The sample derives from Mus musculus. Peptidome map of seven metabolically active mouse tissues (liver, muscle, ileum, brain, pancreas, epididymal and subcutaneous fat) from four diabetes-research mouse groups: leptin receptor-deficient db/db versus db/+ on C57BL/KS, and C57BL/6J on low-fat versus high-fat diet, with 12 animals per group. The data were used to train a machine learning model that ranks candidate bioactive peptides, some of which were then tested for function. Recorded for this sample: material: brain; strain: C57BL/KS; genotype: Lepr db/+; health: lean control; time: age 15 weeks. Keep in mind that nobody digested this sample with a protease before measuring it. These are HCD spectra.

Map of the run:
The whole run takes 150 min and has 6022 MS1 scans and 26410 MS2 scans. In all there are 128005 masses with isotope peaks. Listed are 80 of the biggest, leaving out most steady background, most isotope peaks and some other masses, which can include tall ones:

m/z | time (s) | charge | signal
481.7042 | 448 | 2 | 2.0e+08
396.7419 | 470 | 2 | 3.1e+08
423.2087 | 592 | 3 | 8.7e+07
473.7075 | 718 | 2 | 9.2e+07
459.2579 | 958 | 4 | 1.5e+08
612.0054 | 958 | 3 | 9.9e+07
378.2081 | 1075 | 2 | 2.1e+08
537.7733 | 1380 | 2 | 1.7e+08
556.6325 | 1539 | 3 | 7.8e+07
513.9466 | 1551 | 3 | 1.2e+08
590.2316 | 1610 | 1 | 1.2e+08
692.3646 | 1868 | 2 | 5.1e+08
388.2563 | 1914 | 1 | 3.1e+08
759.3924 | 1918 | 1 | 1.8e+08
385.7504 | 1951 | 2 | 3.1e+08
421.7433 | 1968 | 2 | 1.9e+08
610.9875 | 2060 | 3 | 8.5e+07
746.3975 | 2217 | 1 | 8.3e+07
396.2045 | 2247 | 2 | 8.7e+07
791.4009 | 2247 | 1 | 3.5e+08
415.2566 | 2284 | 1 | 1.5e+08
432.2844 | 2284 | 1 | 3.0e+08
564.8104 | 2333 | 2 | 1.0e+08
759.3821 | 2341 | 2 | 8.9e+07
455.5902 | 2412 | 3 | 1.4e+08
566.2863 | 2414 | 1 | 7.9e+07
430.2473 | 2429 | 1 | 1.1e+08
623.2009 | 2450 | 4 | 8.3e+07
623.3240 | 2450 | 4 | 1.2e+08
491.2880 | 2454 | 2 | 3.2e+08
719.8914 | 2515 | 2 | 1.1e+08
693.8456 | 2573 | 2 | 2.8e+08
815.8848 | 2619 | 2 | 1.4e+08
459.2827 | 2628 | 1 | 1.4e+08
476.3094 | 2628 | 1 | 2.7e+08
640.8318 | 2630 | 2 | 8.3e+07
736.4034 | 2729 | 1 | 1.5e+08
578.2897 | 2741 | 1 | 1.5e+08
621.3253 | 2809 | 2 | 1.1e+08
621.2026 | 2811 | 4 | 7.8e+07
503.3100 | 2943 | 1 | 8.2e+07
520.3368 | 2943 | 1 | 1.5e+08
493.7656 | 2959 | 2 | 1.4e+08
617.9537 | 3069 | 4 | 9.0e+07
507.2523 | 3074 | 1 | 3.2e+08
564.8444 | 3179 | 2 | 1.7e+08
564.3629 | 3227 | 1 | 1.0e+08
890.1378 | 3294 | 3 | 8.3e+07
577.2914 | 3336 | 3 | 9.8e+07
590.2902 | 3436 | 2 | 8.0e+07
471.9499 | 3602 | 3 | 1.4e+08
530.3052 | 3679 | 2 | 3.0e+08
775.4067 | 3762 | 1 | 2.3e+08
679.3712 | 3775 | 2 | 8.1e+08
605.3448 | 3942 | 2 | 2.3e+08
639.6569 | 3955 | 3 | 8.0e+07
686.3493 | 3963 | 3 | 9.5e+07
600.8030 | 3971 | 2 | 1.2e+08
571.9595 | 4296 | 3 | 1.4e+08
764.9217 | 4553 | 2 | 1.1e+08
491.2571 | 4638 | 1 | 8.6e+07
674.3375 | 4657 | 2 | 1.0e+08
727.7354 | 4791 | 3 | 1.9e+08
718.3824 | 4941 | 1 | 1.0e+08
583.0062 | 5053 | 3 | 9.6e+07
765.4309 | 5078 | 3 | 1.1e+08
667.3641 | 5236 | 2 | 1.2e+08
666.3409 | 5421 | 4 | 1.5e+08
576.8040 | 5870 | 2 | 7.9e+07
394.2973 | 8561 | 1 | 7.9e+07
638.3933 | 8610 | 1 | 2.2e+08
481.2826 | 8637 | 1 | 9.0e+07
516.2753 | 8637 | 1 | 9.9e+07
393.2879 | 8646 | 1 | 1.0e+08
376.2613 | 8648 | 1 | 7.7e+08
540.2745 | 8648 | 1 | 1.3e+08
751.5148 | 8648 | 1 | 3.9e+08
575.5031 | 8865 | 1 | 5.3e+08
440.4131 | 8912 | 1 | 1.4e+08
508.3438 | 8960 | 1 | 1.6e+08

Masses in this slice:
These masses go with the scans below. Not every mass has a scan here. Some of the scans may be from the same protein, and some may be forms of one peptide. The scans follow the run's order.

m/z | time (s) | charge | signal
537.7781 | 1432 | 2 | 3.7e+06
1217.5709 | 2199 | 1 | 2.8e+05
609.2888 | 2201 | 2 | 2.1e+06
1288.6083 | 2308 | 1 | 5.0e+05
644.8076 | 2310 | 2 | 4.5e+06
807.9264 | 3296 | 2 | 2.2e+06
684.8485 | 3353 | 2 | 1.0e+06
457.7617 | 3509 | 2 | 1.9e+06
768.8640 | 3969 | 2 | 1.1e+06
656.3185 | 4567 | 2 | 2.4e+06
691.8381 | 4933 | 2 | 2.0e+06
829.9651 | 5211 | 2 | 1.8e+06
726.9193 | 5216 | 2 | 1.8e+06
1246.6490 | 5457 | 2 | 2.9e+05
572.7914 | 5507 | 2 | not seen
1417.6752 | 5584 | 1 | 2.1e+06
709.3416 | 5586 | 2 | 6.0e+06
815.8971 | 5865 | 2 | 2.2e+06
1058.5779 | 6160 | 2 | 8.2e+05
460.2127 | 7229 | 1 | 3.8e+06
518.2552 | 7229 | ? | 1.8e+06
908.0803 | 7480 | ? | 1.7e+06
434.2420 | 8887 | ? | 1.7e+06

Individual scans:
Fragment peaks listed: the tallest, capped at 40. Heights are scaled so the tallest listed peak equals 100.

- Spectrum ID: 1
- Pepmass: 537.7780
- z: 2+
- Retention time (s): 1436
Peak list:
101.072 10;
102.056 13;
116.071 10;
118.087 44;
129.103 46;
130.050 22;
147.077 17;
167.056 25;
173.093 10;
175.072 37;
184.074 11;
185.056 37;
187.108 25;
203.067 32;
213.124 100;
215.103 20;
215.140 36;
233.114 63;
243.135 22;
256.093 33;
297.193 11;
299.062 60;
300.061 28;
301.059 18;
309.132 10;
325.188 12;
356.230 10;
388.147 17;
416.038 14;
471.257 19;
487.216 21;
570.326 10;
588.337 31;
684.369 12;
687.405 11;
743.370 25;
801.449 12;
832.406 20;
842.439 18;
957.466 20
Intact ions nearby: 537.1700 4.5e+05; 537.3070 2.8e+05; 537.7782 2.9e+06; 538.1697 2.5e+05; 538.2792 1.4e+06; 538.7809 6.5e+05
Sequences that fit:
1. DSANVKQVDV [very high]
Annotated peaks: y1 = 118.09, y2 = 233.11, y5 = 588.34, y6 = 687.41, y7 = 801.45, b2 = 203.07, b4 = 388.15, b5 = 487.22, b7 = 743.37, b8 = 842.44, b9 = 957.47, y2-H2O = 215.10, y5-H2O = 570.33, y9-H2O^2 = 471.26, b2-H2O = 185.06, b3-H2O = 256.09, a2 = 175.07, int VKQ = 356.23, immonium Q = 101.07

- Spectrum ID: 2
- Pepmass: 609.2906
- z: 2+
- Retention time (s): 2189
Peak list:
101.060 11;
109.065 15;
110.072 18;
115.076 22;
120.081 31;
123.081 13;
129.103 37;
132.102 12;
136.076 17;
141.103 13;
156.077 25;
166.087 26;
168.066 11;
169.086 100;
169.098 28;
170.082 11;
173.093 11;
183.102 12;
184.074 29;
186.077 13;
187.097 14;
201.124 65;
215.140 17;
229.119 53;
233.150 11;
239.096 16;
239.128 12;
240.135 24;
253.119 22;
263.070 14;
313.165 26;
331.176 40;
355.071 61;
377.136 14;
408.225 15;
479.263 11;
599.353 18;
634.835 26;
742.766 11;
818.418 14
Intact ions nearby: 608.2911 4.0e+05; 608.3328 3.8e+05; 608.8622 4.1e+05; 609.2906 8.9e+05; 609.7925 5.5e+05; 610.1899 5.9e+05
Sequences that fit:
1. APAPAAGPGQM[Oxidation]SF [very high]
Annotated peaks: y1 = 166.09, y2 = 253.12, b2 = 169.10, b3 = 240.14, b5 = 408.23, b6 = 479.26, b10 = 818.42, a2 = 141.10, immonium F = 120.08

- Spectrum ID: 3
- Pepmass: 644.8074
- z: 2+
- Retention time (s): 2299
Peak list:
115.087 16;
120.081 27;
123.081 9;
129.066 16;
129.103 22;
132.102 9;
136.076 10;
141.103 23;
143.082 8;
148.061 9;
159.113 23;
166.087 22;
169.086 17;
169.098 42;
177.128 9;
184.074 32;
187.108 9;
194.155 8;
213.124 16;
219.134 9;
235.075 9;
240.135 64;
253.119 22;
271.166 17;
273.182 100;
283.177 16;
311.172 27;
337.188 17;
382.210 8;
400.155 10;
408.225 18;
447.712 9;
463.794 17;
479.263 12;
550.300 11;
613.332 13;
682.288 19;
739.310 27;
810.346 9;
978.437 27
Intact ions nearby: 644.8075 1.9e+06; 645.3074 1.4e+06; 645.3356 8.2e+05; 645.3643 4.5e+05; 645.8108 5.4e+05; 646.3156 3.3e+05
Against scan 2, the neutral mass is about 71.03 Da heavier. The peaks in common include that scan's y1 and y2. Moved by the same mass: that scan's b2 to 240.14 (b3 here), b3 to 311.17 (b4 here), b5 to 479.26 (b6 here), b6 to 550.30 (b7 here).
Sequences that fit:
1. AAPAPAAGPGQM[Oxidation]SF [very high]
Annotated peaks: y1 = 166.09, y2 = 253.12, y3 = 400.16, y6 = 682.29, y7 = 739.31, y8 = 810.35, y10 = 978.44, b2 = 143.08, b3 = 240.14, b4 = 311.17, b5 = 408.23, b6 = 479.26, b7 = 550.30, a2 = 115.09, a4 = 283.18, int AG = 129.07, int AP-CO = 141.10, int AP = 169.10, int M[Oxidation]S = 235.08, int APAP = 337.19, immonium F = 120.08

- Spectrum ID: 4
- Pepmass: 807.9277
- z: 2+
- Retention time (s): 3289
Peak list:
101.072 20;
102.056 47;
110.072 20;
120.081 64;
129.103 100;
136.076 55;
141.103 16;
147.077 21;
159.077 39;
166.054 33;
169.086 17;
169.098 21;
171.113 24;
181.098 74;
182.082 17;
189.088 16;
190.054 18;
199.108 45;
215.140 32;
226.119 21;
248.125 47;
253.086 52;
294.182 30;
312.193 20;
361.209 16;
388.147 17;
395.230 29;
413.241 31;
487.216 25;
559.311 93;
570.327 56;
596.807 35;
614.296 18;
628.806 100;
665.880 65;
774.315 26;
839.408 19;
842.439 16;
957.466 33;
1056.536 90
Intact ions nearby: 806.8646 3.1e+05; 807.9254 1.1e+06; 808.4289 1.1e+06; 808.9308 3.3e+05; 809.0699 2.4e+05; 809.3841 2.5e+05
Relative to scan 1, the neutral mass is about 540.30 Da heavier. Shared peaks include scan 1's b4, b5, b8 and b9.
Sequences that fit:
1. DSANVKQVDVPTLTGA [very high]
Annotated peaks: y2 = 147.08, y3 = 248.13, y4 = 361.21, y6 = 559.31, b4 = 388.15, b5 = 487.22, b8 = 842.44, b9 = 957.47, b10 = 1056.54, int PTL-H2O = 294.18, int PTL = 312.19, int PTLT = 413.24, immonium Q = 101.07

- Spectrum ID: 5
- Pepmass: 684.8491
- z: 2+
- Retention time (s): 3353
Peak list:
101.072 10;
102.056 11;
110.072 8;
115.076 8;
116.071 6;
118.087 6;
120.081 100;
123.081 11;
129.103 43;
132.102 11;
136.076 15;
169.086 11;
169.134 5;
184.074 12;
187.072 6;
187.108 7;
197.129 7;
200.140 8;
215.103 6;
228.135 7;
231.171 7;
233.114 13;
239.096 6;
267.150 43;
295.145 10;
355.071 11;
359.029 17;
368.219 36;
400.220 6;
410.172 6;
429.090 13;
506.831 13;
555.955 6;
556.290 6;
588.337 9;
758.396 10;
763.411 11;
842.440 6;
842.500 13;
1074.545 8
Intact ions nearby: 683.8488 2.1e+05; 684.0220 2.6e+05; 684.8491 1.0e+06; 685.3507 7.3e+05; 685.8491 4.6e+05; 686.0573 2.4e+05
Against scan 1, this peptide measures about 294.14 Da heavier. Shared peaks include scan 1's y1, y2 and y5.
Sequences that fit:
1. FFDSANVKQVDV [high]
Annotated peaks: y1 = 118.09, y2 = 233.11, y5 = 588.34, y10 = 1074.55, b2 = 295.15, b3 = 410.17, y2-H2O = 215.10, a2 = 267.15, immonium Q = 101.07, immonium F = 120.08

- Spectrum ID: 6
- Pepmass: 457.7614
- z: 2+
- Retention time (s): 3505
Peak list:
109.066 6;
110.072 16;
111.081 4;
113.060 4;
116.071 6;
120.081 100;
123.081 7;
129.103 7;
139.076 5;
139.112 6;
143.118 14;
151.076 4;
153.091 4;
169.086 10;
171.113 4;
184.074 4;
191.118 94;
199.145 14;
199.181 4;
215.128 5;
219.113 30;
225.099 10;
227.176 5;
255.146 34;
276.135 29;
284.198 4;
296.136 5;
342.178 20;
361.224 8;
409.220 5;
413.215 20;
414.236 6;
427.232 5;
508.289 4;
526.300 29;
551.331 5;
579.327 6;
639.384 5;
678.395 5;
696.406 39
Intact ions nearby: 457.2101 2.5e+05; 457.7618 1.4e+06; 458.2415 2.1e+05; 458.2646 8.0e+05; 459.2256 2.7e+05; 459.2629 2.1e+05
Sequences that fit:
1. AFGILASHV [very high]
Annotated peaks: y2 = 255.15, y3 = 342.18, y4 = 413.22, y5 = 526.30, y6 = 639.38, y7 = 696.41, b2 = 219.11, b3 = 276.14, y5-H2O = 508.29, y7-H2O = 678.40, a2 = 191.12, int GI-CO = 143.12, int GI = 171.11, int IL-CO = 199.18, int SH = 225.10, int IL = 227.18, int GIL = 284.20, int ASH = 296.14, int LASH = 409.22, immonium H = 110.07, immonium F = 120.08

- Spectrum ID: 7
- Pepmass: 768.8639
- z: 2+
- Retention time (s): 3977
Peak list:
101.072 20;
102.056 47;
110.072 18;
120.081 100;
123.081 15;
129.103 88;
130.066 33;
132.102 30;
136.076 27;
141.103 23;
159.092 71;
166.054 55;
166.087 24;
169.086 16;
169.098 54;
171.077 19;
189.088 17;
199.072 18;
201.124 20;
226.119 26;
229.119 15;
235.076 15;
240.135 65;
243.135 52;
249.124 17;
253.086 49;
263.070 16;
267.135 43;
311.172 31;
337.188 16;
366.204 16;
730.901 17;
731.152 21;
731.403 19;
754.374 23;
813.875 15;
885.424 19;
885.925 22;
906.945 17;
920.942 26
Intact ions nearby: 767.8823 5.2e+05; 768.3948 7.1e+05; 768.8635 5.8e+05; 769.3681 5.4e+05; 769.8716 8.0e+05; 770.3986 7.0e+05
Against scan 3, this peptide measures about 248.11 Da heavier. Recurring here: scan 3's b3, b4 and y1.
Sequences that fit:
1. AAPAPAAGPGQM[Oxidation]SFTF [high]
Annotated peaks: y1 = 166.09, y2 = 267.14, b3 = 240.14, b4 = 311.17, y2-H2O = 249.12, int AGP = 226.12, int APAP = 337.19, immonium Q = 101.07, immonium F = 120.08

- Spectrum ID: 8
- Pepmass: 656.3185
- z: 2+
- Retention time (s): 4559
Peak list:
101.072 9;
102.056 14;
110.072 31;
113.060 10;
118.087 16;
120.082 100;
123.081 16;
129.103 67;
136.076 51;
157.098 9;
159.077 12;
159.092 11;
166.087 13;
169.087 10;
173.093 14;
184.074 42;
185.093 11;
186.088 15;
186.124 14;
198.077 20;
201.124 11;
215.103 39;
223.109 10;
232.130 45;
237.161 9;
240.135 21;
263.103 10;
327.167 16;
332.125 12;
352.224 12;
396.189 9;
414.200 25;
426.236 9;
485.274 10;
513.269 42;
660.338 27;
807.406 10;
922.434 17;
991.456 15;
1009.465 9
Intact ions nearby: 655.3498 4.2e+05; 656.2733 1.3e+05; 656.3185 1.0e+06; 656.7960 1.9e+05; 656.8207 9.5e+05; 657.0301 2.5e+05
Sequences that fit:
1. SPTQVFFDSANV [very high]
Annotated peaks: y1 = 118.09, y2 = 232.13, b2 = 185.09, b4 = 414.20, b5 = 513.27, b6 = 660.34, b7 = 807.41, b8 = 922.43, b9 = 1009.47, y2-NH3 = 215.10, b4-H2O = 396.19, b9-H2O = 991.46, a2 = 157.10, a5 = 485.27, int SA = 159.08, int AN = 186.09, int FD = 263.10, int PTQ = 327.17, int PTQV = 426.24, immonium Q = 101.07, immonium F = 120.08

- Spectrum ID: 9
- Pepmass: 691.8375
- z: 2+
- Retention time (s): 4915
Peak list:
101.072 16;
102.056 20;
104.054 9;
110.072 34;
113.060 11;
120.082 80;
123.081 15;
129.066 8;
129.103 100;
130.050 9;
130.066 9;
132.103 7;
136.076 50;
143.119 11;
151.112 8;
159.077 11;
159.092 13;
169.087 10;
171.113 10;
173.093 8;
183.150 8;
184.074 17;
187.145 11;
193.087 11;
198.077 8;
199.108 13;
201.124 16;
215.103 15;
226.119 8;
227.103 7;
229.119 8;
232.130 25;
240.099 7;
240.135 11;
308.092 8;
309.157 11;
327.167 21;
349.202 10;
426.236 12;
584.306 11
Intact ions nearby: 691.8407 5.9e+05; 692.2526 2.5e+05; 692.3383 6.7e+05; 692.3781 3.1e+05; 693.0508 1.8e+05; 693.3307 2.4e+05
Sequences that fit:
1. ASPTQVFFDSANV [high]
Annotated peaks: y2 = 232.13, b2 = 159.08, b6 = 584.31, y2-NH3 = 215.10, int PTQ-H2O = 309.16, int PTQ = 327.17, int PTQV = 426.24, immonium Q = 101.07, immonium F = 120.08

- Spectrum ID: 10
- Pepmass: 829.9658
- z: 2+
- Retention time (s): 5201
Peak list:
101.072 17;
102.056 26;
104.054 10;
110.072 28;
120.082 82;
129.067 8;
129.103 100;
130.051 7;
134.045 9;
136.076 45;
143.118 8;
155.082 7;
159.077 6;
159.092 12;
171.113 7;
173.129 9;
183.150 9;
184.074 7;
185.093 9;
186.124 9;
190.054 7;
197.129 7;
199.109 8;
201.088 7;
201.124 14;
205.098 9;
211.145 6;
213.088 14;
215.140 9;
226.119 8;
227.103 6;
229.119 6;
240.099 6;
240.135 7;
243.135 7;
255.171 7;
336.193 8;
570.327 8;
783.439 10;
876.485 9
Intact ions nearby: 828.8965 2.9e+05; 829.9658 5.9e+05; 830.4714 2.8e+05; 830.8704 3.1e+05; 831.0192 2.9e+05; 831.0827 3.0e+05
Sequences that fit:
1. NVKQVDVPTLTGAFGI [low]
Annotated peaks: y3 = 336.19, y9 = 876.49, b7 = 783.44, y2-H2O = 171.11, a2 = 186.12, immonium Q = 101.07, immonium F = 120.08

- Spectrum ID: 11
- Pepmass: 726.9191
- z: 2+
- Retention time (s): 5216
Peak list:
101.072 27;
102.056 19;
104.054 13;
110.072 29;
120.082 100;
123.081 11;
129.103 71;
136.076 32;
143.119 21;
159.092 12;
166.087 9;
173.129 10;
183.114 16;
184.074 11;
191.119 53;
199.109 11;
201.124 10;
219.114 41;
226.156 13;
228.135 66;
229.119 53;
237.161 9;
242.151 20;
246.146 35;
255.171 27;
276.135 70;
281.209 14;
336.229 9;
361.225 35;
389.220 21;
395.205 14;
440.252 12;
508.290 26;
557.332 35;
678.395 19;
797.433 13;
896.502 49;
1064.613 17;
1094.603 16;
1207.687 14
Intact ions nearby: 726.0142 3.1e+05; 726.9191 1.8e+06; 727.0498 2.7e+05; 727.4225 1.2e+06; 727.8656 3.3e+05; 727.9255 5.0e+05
Relative to scan 6, this peptide measures about 538.32 Da heavier. The peaks in common include that scan's b2 and b3. Moved by the same mass: scan 6's y5 to 1064.61 (y10 here).
Sequences that fit:
1. AFGILASHVPTLQV [very high]
Annotated peaks: y2 = 246.15, y5 = 557.33, y10 = 1064.61, b2 = 219.11, b3 = 276.14, b4 = 389.22, b8 = 797.43, b9 = 896.50, b11 = 1094.60, b12 = 1207.69, y2-H2O = 228.14, y2-NH3 = 229.12, a2 = 191.12, a4 = 361.23, int PT = 199.11, int LQ = 242.15, int ASHV = 395.21, int PTLQ = 440.25, immonium Q = 101.07, immonium H = 110.07, immonium F = 120.08

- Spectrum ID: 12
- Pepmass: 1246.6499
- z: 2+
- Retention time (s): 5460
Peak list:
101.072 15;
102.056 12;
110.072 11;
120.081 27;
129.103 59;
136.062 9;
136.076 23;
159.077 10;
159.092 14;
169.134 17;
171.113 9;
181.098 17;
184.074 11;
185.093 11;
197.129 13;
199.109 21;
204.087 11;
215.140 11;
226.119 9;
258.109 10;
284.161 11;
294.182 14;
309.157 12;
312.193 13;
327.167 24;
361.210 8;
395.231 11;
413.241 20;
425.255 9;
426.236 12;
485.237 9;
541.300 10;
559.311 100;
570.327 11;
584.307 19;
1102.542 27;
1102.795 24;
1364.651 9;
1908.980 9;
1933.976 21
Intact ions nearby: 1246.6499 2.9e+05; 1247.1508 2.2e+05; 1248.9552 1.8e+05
Compared with scan 4, this peptide measures about 877.44 Da heavier. Shared peaks include that scan's y4 and y6. Moved by the same mass: that scan's b5 to 1364.65 (b13 here), b10 to 1933.98 (b18 here).
Sequences that fit:
1. ASPTQVFFDSANVKQVDVPTLTGA [high]
Annotated peaks: y4 = 361.21, y6 = 559.31, y18 = 1908.98, b2 = 159.08, b5 = 485.24, b6 = 584.31, b13 = 1364.65, b18 = 1933.98, y6-H2O = 541.30, int PTL-H2O = 294.18, int PTQ-H2O = 309.16, int PTL = 312.19, int PTQ = 327.17, int PTLT = 413.24, int PTQV = 426.24, immonium Q = 101.07, immonium F = 120.08

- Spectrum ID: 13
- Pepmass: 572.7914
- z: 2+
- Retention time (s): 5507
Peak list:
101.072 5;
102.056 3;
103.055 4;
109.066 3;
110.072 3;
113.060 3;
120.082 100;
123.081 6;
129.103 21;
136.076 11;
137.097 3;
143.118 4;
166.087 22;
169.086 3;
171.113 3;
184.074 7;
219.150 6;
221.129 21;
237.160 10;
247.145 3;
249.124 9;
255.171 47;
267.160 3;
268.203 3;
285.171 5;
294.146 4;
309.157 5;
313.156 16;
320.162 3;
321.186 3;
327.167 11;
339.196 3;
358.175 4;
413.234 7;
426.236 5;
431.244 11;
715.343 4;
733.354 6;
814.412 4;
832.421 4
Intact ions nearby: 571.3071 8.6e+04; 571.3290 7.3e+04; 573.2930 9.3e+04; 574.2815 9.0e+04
Sequences that fit:
1. TFASPTQVFF [high]
Annotated peaks: y1 = 166.09, y2 = 313.16, b2 = 249.12, b3 = 320.16, b7 = 733.35, b8 = 832.42, b7-H2O = 715.34, b8-H2O = 814.41, a2 = 221.13, int VF-CO = 219.15, int VF = 247.15, int PTQ-H2O = 309.16, int PTQ = 327.17, int PTQV = 426.24, immonium Q = 101.07, immonium F = 120.08

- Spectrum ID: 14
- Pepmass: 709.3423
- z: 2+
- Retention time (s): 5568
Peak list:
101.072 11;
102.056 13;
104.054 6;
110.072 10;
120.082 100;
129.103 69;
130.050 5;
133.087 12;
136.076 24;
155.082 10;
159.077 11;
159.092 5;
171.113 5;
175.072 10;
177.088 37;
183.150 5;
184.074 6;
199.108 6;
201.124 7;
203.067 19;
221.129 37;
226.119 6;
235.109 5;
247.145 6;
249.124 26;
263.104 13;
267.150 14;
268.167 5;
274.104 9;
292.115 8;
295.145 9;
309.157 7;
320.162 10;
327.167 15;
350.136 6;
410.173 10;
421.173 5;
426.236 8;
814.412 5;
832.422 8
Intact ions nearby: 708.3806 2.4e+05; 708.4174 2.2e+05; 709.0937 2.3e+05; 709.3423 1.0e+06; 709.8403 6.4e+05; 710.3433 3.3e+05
Compared with scan 13, the neutral mass is about 273.10 Da heavier. The peaks in common include scan 13's b2, b3 and b8.
Sequences that fit:
1. TFASPTQVFFDSA [high]
Annotated peaks: y2 = 177.09, y3 = 292.12, b2 = 249.12, b3 = 320.16, b8 = 832.42, y2-H2O = 159.08, y3-H2O = 274.10, y4-H2O = 421.17, b8-H2O = 814.41, a2 = 221.13, int PT-CO = 171.11, int DS-CO = 175.07, int PT = 199.11, int DS = 203.07, int FD-CO = 235.11, int VF = 247.15, int FD = 263.10, int FF-CO = 267.15, int FF = 295.15, int PTQ-H2O = 309.16, int PTQ = 327.17, int FDS = 350.14, int FFD = 410.17, int PTQV = 426.24, immonium Q = 101.07, immonium F = 120.08

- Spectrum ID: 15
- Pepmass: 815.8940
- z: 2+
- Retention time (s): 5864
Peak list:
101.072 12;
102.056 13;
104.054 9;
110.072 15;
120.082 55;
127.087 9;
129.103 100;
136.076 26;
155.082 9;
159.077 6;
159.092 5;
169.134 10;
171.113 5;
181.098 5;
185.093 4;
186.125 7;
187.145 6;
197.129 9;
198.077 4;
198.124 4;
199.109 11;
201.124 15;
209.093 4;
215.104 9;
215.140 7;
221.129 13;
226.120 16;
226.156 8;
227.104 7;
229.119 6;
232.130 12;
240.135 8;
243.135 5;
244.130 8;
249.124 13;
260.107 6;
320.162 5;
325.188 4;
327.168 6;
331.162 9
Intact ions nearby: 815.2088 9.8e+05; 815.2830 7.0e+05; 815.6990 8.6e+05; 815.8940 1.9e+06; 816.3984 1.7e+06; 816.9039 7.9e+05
Sequences that fit:
1. TFASPTQVFFDSANV [low]
Annotated peaks: y2 = 232.13, b2 = 249.12, b3 = 320.16, y2-NH3 = 215.10, a2 = 221.13, int PTQ = 327.17, immonium Q = 101.07, immonium F = 120.08

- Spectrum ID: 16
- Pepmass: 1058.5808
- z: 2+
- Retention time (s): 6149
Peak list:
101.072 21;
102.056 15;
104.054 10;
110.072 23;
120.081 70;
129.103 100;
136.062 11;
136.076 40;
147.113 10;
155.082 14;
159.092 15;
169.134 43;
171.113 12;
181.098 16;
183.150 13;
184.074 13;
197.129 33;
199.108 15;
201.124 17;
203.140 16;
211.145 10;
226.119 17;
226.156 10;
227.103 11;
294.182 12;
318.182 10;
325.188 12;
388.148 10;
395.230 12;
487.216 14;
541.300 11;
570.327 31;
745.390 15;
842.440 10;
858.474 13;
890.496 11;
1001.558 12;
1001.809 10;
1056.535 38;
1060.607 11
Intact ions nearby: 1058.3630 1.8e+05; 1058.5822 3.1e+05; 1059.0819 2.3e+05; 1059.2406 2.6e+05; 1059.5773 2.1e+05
Relative to scan 4, the neutral mass is about 501.31 Da heavier. Shared peaks include that scan's b4, b5, b8 and b10. Shifted by that mass: that scan's y6 to 1060.61 (y11 here).
Sequences that fit:
1. DSANVKQVDVPTLTGAFGILA [high]
Annotated peaks: y2 = 203.14, y11 = 1060.61, b4 = 388.15, b5 = 487.22, b8 = 842.44, b10 = 1056.54, int FGI = 318.18, int PTLTGA = 541.30, immonium Q = 101.07, immonium F = 120.08

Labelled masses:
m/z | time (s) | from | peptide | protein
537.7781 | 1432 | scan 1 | DSANVKQVDV | Atp5f1d
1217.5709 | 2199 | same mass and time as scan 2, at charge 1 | APAPAAGPGQM[Oxidation]SF | Atp5f1d
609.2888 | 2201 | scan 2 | APAPAAGPGQM[Oxidation]SF | Atp5f1d
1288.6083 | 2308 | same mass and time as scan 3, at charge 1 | AAPAPAAGPGQM[Oxidation]SF | Atp5f1d
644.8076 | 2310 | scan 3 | AAPAPAAGPGQM[Oxidation]SF | Atp5f1d
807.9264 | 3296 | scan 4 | DSANVKQVDVPTLTGA | Atp5f1d
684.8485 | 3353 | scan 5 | FFDSANVKQVDV | Atp5f1d
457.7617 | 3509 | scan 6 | AFGILASHV | Atp5f1d
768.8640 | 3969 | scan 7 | AAPAPAAGPGQM[Oxidation]SFTF | Atp5f1d
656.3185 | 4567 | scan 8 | SPTQVFFDSANV | Atp5f1d
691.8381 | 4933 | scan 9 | ASPTQVFFDSANV | Atp5f1d
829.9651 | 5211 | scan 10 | NVKQVDVPTLTGAFGI (uncertain) | Atp5f1d, if the peptide is right
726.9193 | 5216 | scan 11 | AFGILASHVPTLQV | Atp5f1d
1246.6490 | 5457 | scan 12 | ASPTQVFFDSANVKQVDVPTLTGA | Atp5f1d
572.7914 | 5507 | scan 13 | TFASPTQVFF | Atp5f1d
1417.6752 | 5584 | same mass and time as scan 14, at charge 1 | TFASPTQVFFDSA | Atp5f1d
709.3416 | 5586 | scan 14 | TFASPTQVFFDSA | Atp5f1d
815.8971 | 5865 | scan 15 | TFASPTQVFFDSANV (uncertain) | Atp5f1d, if the peptide is right
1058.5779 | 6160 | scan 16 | DSANVKQVDVPTLTGAFGILA | Atp5f1d
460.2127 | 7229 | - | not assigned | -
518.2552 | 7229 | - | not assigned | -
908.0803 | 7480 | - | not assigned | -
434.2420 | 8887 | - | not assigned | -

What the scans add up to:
- Scans 1, 2, 3, 4, 5, 6, 7, 8, 9, 11, 12, 13, 14 and 16: 14 peptides of ATP synthase F(1) complex subunit delta, mitochondrial (Atp5f1d, Q9D3D9). These scans cover residues 27-79 of its 168 residues. Scans 10 and 15 may belong here too.